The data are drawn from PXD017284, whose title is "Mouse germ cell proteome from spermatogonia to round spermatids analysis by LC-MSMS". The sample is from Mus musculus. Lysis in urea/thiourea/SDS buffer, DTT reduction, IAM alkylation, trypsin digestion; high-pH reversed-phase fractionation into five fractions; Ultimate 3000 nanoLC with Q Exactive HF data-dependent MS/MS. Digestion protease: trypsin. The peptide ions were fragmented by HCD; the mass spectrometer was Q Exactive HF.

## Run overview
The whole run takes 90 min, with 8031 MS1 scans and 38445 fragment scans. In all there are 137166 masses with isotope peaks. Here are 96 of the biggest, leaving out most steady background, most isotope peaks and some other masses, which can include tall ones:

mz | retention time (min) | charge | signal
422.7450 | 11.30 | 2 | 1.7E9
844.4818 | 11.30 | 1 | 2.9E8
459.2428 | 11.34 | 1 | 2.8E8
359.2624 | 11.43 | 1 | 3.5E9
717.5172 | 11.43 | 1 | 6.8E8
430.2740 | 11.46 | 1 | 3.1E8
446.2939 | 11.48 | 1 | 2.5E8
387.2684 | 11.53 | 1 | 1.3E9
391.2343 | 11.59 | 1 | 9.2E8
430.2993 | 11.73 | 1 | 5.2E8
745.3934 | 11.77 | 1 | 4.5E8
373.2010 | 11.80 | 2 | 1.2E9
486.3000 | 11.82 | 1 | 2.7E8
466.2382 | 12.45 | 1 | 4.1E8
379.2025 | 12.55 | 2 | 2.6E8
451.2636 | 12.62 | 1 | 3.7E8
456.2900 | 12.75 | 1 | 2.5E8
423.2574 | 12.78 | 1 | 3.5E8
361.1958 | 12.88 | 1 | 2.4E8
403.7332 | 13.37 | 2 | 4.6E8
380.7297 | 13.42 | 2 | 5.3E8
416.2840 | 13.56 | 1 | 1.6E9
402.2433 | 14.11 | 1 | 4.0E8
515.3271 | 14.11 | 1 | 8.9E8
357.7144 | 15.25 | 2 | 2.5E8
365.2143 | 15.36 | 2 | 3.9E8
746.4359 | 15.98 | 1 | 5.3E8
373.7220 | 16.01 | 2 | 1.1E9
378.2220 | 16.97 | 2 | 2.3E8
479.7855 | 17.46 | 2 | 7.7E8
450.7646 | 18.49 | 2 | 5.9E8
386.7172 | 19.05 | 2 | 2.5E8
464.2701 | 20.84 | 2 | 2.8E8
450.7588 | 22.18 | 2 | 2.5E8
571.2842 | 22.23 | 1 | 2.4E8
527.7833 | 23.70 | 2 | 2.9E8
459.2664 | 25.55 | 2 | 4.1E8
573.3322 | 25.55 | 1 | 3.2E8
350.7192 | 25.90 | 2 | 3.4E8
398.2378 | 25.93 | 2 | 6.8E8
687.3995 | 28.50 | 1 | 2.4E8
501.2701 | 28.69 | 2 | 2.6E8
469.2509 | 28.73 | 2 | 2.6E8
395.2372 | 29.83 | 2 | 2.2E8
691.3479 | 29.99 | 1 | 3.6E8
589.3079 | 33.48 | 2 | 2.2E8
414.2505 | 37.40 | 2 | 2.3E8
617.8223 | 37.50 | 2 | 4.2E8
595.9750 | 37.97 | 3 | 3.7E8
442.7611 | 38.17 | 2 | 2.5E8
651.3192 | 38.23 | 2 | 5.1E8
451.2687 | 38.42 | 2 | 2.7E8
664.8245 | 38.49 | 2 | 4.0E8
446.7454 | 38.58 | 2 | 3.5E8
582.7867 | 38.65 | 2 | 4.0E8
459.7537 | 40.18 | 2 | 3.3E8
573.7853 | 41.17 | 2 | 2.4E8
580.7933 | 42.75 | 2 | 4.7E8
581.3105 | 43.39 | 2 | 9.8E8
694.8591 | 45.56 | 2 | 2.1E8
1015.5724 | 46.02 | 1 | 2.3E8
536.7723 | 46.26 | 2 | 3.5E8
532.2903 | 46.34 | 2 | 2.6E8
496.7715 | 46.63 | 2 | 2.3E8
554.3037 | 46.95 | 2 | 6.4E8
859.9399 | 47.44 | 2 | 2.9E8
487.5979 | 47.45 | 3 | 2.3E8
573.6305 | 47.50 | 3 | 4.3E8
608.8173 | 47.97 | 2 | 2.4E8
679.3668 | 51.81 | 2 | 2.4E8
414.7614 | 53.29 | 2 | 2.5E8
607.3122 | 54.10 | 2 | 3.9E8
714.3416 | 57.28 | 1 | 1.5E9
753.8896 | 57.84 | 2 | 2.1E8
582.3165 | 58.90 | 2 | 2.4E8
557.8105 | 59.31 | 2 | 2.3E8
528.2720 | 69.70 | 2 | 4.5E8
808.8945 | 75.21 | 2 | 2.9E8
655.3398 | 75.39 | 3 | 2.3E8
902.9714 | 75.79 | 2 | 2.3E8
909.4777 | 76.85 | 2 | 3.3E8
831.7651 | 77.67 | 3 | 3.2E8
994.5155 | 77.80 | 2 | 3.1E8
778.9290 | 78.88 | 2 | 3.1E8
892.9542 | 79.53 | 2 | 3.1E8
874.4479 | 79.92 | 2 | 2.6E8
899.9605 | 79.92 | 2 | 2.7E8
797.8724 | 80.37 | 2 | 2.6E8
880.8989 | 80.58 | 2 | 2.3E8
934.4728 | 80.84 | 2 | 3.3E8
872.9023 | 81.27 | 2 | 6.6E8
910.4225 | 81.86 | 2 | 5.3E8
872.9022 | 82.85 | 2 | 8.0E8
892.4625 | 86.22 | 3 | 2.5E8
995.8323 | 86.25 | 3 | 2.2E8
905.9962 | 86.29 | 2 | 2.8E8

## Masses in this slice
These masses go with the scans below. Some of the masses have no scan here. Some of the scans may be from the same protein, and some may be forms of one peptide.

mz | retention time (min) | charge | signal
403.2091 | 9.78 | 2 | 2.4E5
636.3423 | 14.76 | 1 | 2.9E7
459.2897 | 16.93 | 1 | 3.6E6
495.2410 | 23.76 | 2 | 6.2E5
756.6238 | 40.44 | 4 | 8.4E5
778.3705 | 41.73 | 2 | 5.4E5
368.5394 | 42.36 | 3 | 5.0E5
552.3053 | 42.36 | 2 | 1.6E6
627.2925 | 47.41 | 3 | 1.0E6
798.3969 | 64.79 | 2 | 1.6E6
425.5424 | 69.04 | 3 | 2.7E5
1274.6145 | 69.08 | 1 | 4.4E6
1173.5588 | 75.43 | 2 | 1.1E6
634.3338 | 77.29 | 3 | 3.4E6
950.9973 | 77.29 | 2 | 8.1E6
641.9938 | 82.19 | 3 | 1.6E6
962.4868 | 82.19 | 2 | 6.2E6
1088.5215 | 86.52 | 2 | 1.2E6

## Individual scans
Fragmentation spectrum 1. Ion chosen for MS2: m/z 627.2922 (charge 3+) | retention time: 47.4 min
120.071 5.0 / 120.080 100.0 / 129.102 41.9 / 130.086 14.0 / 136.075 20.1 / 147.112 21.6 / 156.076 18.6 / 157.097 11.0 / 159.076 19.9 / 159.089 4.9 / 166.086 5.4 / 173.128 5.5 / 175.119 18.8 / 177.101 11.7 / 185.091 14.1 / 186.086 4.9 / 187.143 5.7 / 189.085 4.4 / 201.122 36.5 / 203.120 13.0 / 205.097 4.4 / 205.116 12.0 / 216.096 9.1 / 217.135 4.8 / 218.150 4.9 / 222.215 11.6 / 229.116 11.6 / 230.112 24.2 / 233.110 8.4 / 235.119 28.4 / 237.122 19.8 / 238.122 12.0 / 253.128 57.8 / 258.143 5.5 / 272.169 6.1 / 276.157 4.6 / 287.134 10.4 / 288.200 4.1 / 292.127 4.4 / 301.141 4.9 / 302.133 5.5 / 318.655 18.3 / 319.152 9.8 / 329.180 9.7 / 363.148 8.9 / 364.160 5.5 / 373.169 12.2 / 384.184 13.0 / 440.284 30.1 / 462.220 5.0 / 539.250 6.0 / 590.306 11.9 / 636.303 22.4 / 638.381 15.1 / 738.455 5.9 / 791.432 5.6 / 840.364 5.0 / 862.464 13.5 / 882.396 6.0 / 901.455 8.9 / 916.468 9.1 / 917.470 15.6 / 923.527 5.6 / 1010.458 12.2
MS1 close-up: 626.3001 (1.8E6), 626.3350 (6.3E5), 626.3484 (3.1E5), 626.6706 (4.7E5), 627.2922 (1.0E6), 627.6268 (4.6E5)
Call: FGSPHADQLGFSPSAQPH
Confidence: 0.90
From: RNA-binding protein 7 (Rbm7, Q9CQT2)
Assignments: 120.080 [F immonium]; 253.128 [y2]; 235.119 [y2-H2O]; 636.303 [y6]; 156.076 [y1]; 318.655 [y6^2+]; 384.184 [int(PSAQ)]; 1010.458 [b10]; 177.101 [a2]; 287.134 [int(SAQ)]; 539.250 [y5]; 364.160 [y3-NH3]; 840.364 [b8]; 205.097 [b2]; 292.127 [b3]

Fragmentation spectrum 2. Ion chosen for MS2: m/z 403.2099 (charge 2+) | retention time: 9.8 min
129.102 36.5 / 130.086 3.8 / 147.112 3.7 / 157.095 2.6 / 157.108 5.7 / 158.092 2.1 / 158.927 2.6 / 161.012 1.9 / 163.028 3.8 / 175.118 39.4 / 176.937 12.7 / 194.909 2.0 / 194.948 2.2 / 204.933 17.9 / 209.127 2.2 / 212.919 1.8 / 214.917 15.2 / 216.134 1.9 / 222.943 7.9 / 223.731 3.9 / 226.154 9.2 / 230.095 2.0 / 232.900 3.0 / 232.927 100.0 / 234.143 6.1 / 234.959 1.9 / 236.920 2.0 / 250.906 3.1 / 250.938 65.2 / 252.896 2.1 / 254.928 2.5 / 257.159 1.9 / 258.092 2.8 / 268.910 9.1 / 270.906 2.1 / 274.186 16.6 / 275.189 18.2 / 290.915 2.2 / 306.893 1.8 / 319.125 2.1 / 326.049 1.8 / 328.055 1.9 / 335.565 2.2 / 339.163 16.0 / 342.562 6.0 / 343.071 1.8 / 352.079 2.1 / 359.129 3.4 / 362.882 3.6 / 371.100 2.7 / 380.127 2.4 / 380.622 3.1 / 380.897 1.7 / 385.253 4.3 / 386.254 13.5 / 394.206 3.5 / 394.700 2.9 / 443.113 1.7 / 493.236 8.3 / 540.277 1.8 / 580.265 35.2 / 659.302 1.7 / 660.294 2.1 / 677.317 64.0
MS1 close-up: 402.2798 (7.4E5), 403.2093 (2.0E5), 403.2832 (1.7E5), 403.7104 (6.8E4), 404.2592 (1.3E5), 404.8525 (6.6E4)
Call: KPSGSSSR
Confidence: 0.98
From: Heterochromatin protein 1-binding protein 3 (Hp1bp3, Q3TEA8)
Assignments: 677.317 [y7]; 175.118 [y1]; 580.265 [y6]; 339.163 [y7^2+]; 226.154 [b2]; 493.236 [y5]; 157.108 [y1-H2O]; 394.206 [parent-H2O^2+]; 394.700 [parent-NH3^2+]; 209.127 [b2-NH3]; 660.294 [y7-NH3]; 158.092 [y1-NH3]; 319.125 [int(SGSS)]; 659.302 [y7-H2O]

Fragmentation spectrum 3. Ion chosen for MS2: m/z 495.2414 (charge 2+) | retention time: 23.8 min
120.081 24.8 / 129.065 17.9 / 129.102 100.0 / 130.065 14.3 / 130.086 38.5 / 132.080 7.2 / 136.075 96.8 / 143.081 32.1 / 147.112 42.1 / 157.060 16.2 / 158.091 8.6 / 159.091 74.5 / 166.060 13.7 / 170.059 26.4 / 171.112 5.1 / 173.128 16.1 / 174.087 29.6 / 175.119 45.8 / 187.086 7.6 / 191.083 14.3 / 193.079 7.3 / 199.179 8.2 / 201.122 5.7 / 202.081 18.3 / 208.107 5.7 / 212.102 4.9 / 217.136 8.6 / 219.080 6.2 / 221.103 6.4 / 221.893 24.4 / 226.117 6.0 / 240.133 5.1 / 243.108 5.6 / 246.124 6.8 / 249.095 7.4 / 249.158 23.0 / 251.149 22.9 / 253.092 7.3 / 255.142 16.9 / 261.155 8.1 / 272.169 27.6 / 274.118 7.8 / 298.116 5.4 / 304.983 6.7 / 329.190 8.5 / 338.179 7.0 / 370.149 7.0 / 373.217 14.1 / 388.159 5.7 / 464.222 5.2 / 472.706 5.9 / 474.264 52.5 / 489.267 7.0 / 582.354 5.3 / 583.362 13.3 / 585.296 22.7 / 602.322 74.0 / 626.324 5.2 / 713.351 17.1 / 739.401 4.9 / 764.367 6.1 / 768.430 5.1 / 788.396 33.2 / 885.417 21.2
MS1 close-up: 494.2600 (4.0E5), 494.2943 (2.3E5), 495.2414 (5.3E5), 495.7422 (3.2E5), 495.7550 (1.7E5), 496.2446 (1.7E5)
Call: NSWQTTPR
Confidence: 0.99
From: Cell surface hyaluronidase (Cemip2, Q5FWI3)
Assignments: 159.091 [W immonium]; 602.322 [y5]; 474.264 [y4]; 175.119 [y1]; 788.396 [y6]; 174.087 [a2]; 272.169 [y2]; 585.296 [y5-NH3]; 202.081 [b2]; 255.142 [y2-NH3]; 373.217 [y3]; 158.091 [y1-NH3]; 370.149 [b3-H2O]; 388.159 [b3]

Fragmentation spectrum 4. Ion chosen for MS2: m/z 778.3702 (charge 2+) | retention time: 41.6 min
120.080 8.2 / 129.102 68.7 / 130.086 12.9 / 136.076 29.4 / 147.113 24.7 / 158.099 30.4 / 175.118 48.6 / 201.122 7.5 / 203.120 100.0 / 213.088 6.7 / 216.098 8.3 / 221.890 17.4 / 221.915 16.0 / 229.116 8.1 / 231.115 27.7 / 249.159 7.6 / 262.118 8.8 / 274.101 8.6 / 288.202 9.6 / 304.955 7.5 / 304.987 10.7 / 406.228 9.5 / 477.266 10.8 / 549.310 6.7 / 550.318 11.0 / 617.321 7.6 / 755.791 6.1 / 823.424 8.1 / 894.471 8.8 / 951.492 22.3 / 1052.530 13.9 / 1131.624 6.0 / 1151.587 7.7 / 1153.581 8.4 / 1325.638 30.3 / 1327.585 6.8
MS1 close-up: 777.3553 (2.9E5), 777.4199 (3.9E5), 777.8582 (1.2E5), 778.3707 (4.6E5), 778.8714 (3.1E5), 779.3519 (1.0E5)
Call: MVGDTTGAQAFASTAK
Confidence: 0.99
From: Interferon-induced transmembrane protein 1 (Ifitm1, Q9D103)
Assignments: 203.120 [a2]; 129.102 [y1-H2O]; 1325.638 [y14]; 231.115 [b2]; 147.113 [y1]; 951.492 [y10]; 1052.530 [y11]; 130.086 [y1-NH3]; 477.266 [y5]; 406.228 [y4]; 894.471 [y9]; 274.101 [int(GDT)]; 1153.581 [y12]; 120.080 [F immonium]; 823.424 [y8]; 201.122 [y2-NH3]

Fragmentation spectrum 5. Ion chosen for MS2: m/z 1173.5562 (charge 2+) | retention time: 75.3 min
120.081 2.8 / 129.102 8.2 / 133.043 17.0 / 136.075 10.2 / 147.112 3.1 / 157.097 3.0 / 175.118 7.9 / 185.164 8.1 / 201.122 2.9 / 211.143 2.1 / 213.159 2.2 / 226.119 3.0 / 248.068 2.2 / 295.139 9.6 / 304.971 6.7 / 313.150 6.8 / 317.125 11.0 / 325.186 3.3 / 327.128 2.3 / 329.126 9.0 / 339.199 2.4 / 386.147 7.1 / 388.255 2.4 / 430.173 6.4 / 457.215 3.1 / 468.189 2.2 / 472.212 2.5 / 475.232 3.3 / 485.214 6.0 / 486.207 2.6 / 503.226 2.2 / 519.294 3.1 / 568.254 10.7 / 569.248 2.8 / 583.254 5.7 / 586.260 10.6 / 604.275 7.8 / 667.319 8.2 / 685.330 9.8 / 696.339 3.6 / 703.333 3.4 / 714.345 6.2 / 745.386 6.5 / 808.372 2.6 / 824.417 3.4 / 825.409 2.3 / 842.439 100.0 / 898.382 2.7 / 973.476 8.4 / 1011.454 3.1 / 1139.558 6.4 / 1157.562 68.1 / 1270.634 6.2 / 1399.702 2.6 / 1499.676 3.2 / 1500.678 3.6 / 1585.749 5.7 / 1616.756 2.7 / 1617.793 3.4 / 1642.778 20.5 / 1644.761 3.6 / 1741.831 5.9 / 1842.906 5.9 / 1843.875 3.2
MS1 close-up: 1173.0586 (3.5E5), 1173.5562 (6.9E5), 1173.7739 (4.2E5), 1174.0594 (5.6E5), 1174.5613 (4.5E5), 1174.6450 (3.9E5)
Call: GVC[+57.0215]SVTVGGEEIPSMPPEMQLK with an M+1 precursor
Confidence: 0.99
From: Glomulin (Glmn, Q8BZM1)
Assignments: 842.439 [y7]; 1157.562 [y10]; 1642.778 [y15]; 133.043 [C(cam) immonium]; 317.125 [b3]; 586.260 [b6-H2O]; 685.330 [b7-H2O]; 973.476 [y8]; 129.102 [a2]; 604.275 [b6]; 386.147 [b4-H2O]; 745.386 [y6]; 1139.558 [y10-H2O]; 1270.634 [y11]; 485.214 [b5-H2O]; 1842.906 [y17]; 1741.831 [y16]; 1585.749 [y14]; 583.254 [int(PPEMQ)]; 696.339 [int(PPEMQL)]; 824.417 [y7-H2O]; 703.333 [b7]; 475.232 [a5]; 147.112 [y1]; 519.294 [y4]; 157.097 [b2]; 201.122 [int(VT)]; 1399.702 [y12]; 388.255 [y3]; 825.409 [y7-NH3]; 503.226 [b5]; 248.068 [int(C[+57.0215]S)]; 211.143 [int(IP)]

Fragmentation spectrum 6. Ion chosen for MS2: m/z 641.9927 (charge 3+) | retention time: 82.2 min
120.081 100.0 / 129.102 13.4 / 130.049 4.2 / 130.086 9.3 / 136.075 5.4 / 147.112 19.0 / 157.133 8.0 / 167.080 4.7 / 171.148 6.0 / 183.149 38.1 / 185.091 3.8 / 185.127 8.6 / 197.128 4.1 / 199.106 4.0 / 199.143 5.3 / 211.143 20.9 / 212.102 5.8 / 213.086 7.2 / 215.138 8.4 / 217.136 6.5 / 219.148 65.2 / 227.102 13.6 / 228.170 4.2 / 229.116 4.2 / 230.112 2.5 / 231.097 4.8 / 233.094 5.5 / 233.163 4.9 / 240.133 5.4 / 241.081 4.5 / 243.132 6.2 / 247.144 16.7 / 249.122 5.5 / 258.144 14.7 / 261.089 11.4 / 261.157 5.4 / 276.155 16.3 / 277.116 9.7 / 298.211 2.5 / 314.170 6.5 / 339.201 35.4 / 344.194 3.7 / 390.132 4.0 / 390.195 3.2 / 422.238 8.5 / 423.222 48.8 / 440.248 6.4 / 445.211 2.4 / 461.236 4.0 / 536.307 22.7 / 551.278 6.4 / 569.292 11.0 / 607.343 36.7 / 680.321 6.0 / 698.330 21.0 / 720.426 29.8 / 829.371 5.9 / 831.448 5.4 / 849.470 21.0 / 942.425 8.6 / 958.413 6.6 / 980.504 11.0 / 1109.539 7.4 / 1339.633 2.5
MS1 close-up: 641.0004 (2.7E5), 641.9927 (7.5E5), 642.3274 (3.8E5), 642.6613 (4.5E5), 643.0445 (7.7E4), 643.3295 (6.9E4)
Call: FVPIQTEEMELAIFEK
Confidence: 0.99
From: Band 4.1-like protein 5 (Epb41l5, Q8BGS1)
Assignments: 120.081 [F immonium]; 219.148 [a2]; 423.222 [y3]; 183.149 [int(PI-CO)]; 607.343 [y5]; 339.201 [int(PIQ)]; 720.426 [y6]; 536.307 [y4]; 698.330 [int(PIQTEE)]; 849.470 [y7]; 211.143 [int(PI)]; 147.112 [y1]; 247.144 [b2]; 276.155 [y2]; 258.144 [y2-H2O]; 129.102 [y1-H2O]; 261.089 [int(EM)]; 980.504 [y8]; 569.292 [int(PIQTE)]; 277.116 [int(FE)]; 130.086 [y1-NH3]; 185.127 [int(LA)]; 215.138 [int(EL-CO)]; 157.133 [int(LA-CO)]; 1109.539 [y9]; 213.086 [int(TE-H2O)]; 314.170 [int(ELA)]; 440.248 [int(PIQT)]; 243.132 [int(EL)]; 212.102 [int(QT-H2O)]; 233.094 [int(EM-CO)]; 249.122 [int(FE-CO)]; 831.448 [y7-H2O]; 261.157 [int(IF)]; 233.163 [int(IF-CO)]; 231.097 [int(TE)]; 197.128 [int(VP)]; 390.132 [int(EEM)]; 461.236 [int(AIFE)]; 344.194 [b3]; 298.211 [int(LAI)]; 1339.633 [y11]; 230.112 [int(QT)]; 445.211 [int(MELA)]

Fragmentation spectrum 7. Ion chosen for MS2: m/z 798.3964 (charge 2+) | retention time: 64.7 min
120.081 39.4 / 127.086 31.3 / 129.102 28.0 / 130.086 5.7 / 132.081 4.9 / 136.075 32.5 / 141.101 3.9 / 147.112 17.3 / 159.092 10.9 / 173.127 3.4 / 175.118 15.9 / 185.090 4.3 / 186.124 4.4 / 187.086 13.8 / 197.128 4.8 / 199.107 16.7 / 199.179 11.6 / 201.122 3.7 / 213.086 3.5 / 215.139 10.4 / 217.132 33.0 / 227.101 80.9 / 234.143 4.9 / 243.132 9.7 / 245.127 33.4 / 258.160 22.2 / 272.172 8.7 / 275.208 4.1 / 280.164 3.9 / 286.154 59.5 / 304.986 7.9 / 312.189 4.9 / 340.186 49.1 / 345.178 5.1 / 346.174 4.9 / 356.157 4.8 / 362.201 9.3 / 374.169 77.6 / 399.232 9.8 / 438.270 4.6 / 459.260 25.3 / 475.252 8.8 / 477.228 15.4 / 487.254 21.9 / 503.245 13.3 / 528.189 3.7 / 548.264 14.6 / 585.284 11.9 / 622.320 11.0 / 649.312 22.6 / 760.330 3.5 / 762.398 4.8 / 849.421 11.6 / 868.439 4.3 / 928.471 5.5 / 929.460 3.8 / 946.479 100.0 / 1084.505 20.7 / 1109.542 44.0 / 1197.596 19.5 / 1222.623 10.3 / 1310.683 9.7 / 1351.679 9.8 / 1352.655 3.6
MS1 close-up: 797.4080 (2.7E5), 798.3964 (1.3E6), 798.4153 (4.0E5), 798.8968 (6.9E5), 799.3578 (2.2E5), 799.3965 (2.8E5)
Call: FPEIYPSITADQSK
Confidence: 0.99
From: Aryl hydrocarbon receptor nuclear translocator (Arnt, P53762)
Assignments: 946.479 [y9]; 227.101 [int(PE)]; 374.169 [b3]; 340.186 [int(PEI)]; 1109.542 [y10]; 120.081 [F immonium]; 245.127 [b2]; 217.132 [a2]; 136.075 [Y immonium]; 129.102 [y1-H2O]; 459.260 [a4]; 649.312 [y6]; 487.254 [b4]; 147.112 [y1]; 199.107 [int(PE-CO)]; 477.228 [y4]; 548.264 [y5]; 503.245 [int(PEIY)]; 585.284 [int(PSITAD)]; 849.421 [y8]; 215.139 [int(IT)]; 1222.623 [y11]; 1351.679 [y12]; 243.132 [int(EI)]; 362.201 [y3]; 130.086 [y1-NH3]; 928.471 [y9-H2O]; 345.178 [y3-NH3]; 346.174 [a3]; 234.143 [y2]; 356.157 [b3-H2O]; 197.128 [int(IT-H2O)]; 762.398 [y7]; 185.090 [int(PS)]; 201.122 [int(SI)]; 173.127 [int(SI-CO)]
Likely also present: VWILTDDSDIYKK [z=2] - 275.208 [y2]; 286.154 [b2]; 438.270 [y3]; 868.439 [y7]; 1084.505 [y9]; 1197.596 [y10]; 1310.683 [y11]

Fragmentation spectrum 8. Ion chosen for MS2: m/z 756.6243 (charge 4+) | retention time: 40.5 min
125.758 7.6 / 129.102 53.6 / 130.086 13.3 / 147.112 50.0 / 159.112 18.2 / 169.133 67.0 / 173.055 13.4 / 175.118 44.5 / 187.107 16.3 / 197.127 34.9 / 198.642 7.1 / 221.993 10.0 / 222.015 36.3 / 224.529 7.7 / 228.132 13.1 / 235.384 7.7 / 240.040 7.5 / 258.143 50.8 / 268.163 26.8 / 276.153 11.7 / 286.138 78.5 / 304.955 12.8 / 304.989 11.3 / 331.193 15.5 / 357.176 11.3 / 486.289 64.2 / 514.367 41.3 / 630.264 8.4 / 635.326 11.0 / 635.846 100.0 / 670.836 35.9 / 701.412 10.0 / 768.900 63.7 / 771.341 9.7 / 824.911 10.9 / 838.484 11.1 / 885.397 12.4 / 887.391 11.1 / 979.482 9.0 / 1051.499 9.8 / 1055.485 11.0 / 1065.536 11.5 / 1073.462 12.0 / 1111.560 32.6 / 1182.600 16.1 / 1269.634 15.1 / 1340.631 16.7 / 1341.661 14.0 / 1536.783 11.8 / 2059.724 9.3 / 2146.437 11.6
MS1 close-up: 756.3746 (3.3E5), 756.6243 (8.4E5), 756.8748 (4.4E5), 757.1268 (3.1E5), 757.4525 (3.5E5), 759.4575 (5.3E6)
Call: DGLASYNHSQVSVQPVASAGSEHSKPLEK with an M+1 precursor
Confidence: 0.99
From: Aryl hydrocarbon receptor nuclear translocator (Arnt, P53762)
Assignments: 286.138 [b3]; 169.133 [int(PV-CO)]; 486.289 [y4]; 768.900 [y15^2+]; 129.102 [y1-H2O]; 258.143 [a3]; 147.112 [y1]; 670.836 [y13^2+]; 197.127 [int(PV)]; 1111.560 [y10]; 268.163 [int(PVA)]; 159.112 [int(VS-CO)]; 1340.631 [b13-H2O]; 187.107 [int(VS)]; 1182.600 [y11]; 1269.634 [y12]; 173.055 [b2]; 130.086 [y1-NH3]; 228.132 [int(QV)]; 1073.462 [b10]; 1536.783 [y15]; 276.153 [y2]; 357.176 [b4]; 838.484 [y7]; 635.326 [y12^2+]; 701.412 [y6]

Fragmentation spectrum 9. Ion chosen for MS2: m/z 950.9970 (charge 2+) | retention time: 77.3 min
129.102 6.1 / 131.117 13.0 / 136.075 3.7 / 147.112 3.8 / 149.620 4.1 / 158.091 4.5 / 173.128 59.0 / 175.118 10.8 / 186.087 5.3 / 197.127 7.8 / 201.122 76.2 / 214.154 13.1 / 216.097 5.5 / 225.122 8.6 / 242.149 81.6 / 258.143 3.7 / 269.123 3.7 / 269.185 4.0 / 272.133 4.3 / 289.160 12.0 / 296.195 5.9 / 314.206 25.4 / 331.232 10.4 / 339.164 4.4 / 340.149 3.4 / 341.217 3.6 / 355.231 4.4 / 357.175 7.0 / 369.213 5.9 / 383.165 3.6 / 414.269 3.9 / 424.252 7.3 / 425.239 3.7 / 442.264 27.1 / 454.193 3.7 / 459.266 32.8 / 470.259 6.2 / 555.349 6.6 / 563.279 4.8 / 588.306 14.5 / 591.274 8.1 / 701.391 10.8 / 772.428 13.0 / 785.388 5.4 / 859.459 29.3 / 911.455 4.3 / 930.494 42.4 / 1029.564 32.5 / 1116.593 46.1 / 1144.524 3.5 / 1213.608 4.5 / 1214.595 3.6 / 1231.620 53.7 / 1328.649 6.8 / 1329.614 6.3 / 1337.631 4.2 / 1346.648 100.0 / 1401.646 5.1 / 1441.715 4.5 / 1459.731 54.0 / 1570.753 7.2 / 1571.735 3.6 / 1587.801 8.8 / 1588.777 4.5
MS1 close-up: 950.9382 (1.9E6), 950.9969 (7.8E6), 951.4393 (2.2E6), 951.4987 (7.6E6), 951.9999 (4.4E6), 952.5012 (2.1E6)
Call: TVLQIDN[+0.9840]SVASALEGINR
Confidence: 0.99
From: Mitochondrial import receptor subunit TOM34 (Tomm34, Q9CYG7)
Assignments: 1346.648 [y13]; 242.149 [int(LQ)]; 201.122 [b2]; 173.128 [a2]; 1459.731 [y14]; 1231.620 [y12]; 1116.593 [y11]; 930.494 [y9]; 459.266 [y4]; 1029.564 [y10]; 859.459 [y8]; 442.264 [b4]; 314.206 [b3]; 588.306 [y5]; 214.154 [int(LQ-CO)]; 772.428 [y7]; 289.160 [y2]; 701.391 [y6]; 175.118 [y1]; 1587.801 [y15]; 424.252 [b4-H2O]; 1570.753 [y15-NH3]; 357.175 [int(QID)]; 1328.649 [y13-H2O]; 555.349 [b5]; 1329.614 [y13-NH3]; 470.259 [int(LQID)]; 296.195 [b3-H2O]; 785.388 [y15-H2O^2+]; 1213.608 [y12-H2O]; 158.091 [y1-NH3]; 1441.715 [y14-H2O]; 355.231 [int(LQI)]; 272.133 [y2-NH3]; 414.269 [a4]; 425.239 [b4-NH3]; 258.143 [int(SVA)]; 341.217 [int(VLQ)]; 1214.595 [y12-NH3]

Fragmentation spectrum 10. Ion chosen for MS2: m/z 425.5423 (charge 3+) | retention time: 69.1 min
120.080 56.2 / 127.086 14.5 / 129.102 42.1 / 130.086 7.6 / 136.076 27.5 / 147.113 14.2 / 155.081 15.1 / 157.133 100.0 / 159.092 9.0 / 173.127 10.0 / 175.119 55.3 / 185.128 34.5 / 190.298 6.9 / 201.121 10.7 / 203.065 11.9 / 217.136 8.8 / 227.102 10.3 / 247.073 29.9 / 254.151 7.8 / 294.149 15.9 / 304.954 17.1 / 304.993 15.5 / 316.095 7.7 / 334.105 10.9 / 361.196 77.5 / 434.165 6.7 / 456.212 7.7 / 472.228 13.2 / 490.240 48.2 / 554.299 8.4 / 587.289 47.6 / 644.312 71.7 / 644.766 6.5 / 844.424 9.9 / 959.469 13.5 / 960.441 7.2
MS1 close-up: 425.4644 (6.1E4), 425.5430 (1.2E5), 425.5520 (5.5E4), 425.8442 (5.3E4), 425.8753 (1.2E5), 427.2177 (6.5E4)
Call: ALMDSLGPEWR
Confidence: 0.99
From: Mitochondrial import receptor subunit TOM34 (Tomm34, Q9CYG7)
Assignments: 157.133 [a2]; 361.196 [y2]; 644.312 [y5]; 175.119 [y1]; 490.240 [y3]; 587.289 [y4]; 185.128 [b2]; 247.073 [int(MD)]; 294.149 [y4^2+]; 155.081 [int(GP)]; 127.086 [int(GP-CO)]; 472.228 [y3-H2O]; 203.065 [int(DS)]; 334.105 [int(MDS)]; 201.121 [int(SL)]; 227.102 [int(PE)]; 173.127 [int(SL-CO)]; 844.424 [y7]; 159.092 [W immonium]; 316.095 [int(MDS-H2O)]

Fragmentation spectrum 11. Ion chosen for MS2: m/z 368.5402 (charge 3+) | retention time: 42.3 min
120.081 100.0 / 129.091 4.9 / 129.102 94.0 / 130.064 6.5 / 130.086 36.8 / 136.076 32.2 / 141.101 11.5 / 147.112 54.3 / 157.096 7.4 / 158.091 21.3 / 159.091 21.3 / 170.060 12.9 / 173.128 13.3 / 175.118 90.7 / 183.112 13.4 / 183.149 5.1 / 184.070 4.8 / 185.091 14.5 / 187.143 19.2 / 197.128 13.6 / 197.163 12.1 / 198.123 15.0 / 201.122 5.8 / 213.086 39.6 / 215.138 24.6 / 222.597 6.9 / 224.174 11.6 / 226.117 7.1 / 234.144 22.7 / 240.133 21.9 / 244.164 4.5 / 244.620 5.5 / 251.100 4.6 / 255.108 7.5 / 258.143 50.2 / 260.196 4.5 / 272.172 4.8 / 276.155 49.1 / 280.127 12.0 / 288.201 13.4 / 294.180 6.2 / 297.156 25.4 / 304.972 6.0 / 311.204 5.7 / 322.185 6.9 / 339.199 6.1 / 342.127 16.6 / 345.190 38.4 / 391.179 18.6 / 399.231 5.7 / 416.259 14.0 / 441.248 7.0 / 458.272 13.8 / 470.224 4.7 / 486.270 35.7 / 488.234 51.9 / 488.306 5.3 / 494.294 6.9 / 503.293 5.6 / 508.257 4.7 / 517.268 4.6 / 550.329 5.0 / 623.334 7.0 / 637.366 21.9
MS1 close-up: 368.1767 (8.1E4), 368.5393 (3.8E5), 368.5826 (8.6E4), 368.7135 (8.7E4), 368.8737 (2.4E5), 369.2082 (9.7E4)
Call: KIFNIPDEK
Confidence: 0.98
From: Ubiquitin carboxyl-terminal hydrolase 15 (Usp15, Q8R5H1)
Assignments: 120.081 [F immonium]; 129.102 [y1-H2O]; 147.112 [y1]; 488.234 [y4]; 258.143 [y2-H2O]; 276.155 [y2]; 130.086 [y1-NH3]; 486.270 [b4-NH3]; 391.179 [y3]; 342.127 [int(PDE)]; 224.174 [b2-H2O]; 503.293 [b4]; 244.620 [y4^2+]; 470.224 [y4-H2O]

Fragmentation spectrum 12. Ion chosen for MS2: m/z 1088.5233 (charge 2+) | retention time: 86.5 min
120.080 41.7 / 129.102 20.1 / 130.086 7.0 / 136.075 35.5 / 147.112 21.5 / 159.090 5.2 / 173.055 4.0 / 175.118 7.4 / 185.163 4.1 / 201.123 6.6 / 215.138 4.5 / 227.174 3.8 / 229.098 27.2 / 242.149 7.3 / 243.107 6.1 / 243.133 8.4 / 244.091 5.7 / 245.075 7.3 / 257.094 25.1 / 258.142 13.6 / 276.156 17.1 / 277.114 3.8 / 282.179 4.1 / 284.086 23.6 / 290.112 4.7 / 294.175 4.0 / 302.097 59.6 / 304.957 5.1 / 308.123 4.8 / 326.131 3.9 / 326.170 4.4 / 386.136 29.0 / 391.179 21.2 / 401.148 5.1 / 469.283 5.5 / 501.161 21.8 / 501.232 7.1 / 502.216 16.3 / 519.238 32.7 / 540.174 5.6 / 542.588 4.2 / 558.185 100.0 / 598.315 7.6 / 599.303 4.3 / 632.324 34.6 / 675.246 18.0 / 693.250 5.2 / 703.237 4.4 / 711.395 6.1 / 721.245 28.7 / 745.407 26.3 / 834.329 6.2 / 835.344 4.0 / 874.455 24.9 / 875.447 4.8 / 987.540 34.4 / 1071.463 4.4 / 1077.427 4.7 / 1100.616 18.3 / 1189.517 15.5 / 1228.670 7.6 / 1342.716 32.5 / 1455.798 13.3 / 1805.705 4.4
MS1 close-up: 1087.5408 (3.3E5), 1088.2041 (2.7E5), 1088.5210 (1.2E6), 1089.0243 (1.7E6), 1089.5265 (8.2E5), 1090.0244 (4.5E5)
Call: C[+39.9949]IEDGYINQLLEIIQDEK
Confidence: 0.75
From: Glomulin (Glmn, Q8BZM1), if the peptide is right
Assignments: 558.185 [b5]; 302.097 [int(EDG)]; 136.075 [Y immonium]; 632.324 [y5]; 987.540 [y8]; 519.238 [y4]; 1342.716 [y11]; 386.136 [b3]; 721.245 [b6]; 229.098 [a2]; 745.407 [y6]; 257.094 [b2]; 874.455 [y7]; 284.086 [int(EDG-H2O)]; 501.161 [b4]; 147.112 [y1]; 391.179 [y3]; 129.102 [y1-H2O]; 1100.616 [y9]; 276.156 [y2]; 502.216 [y4-NH3]; 1189.517 [b10]; 258.142 [y2-H2O]; 1455.798 [y12]; 243.133 [int(IE)]; 1228.670 [y10]; 242.149 [int(QL)]; 245.075 [int(ED)]; 501.232 [y4-H2O]; 130.086 [y1-NH3]; 834.329 [b7]; 243.107 [int(NQ)]; 244.091 [int(QD)]; 540.174 [b5-H2O]; 693.250 [a6]; 215.138 [int(IE-CO)]; 703.237 [b6-H2O]; 173.055 [int(DG)]; 227.174 [int(LL)]

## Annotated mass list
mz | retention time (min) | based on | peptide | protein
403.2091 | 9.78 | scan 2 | KPSGSSSR | Hp1bp3
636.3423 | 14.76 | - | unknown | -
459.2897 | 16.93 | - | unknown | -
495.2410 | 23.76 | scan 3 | NSWQTTPR | Cemip2
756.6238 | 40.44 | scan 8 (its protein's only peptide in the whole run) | DGLASYNHSQVSVQPVASAGSEHSKPLEK with an M+1 precursor | Arnt (rests on one peptide)
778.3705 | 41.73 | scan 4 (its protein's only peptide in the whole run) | MVGDTTGAQAFASTAK | Ifitm1 (rests on one peptide)
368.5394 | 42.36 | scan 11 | KIFNIPDEK | Usp15
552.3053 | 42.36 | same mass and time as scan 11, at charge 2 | KIFNIPDEK | Usp15
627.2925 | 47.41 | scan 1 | FGSPHADQLGFSPSAQPH | Rbm7
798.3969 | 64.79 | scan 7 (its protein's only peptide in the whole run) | FPEIYPSITADQSK | Arnt (rests on one peptide)
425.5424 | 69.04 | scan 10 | ALMDSLGPEWR | Tomm34
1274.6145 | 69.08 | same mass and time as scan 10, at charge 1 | ALMDSLGPEWR | Tomm34
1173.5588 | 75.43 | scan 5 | GVC[+57.0215]SVTVGGEEIPSMPPEMQLK with an M+1 precursor | Glmn
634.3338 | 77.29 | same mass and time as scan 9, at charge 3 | TVLQIDN[+0.9840]SVASALEGINR | Tomm34
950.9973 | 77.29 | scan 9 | TVLQIDN[+0.9840]SVASALEGINR | Tomm34
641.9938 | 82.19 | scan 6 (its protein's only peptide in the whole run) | FVPIQTEEMELAIFEK | Epb41l5 (rests on one peptide)
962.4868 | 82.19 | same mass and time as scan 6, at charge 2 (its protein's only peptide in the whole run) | FVPIQTEEMELAIFEK | Epb41l5 (rests on one peptide)
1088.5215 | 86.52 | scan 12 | C[+39.9949]IEDGYINQLLEIIQDEK (uncertain) | Glmn, if the peptide is right

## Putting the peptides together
- Scans 7 and 8: 2 peptides of Aryl hydrocarbon receptor nuclear translocator (Arnt, P53762). These scans cover residues 518-546 and 559-572 of its 791 residues.
- Scans 9 and 10: 2 peptides of Mitochondrial import receptor subunit TOM34 (Tomm34, Q9CYG7). These scans cover residues 110-127 and 131-141 of its 309 residues.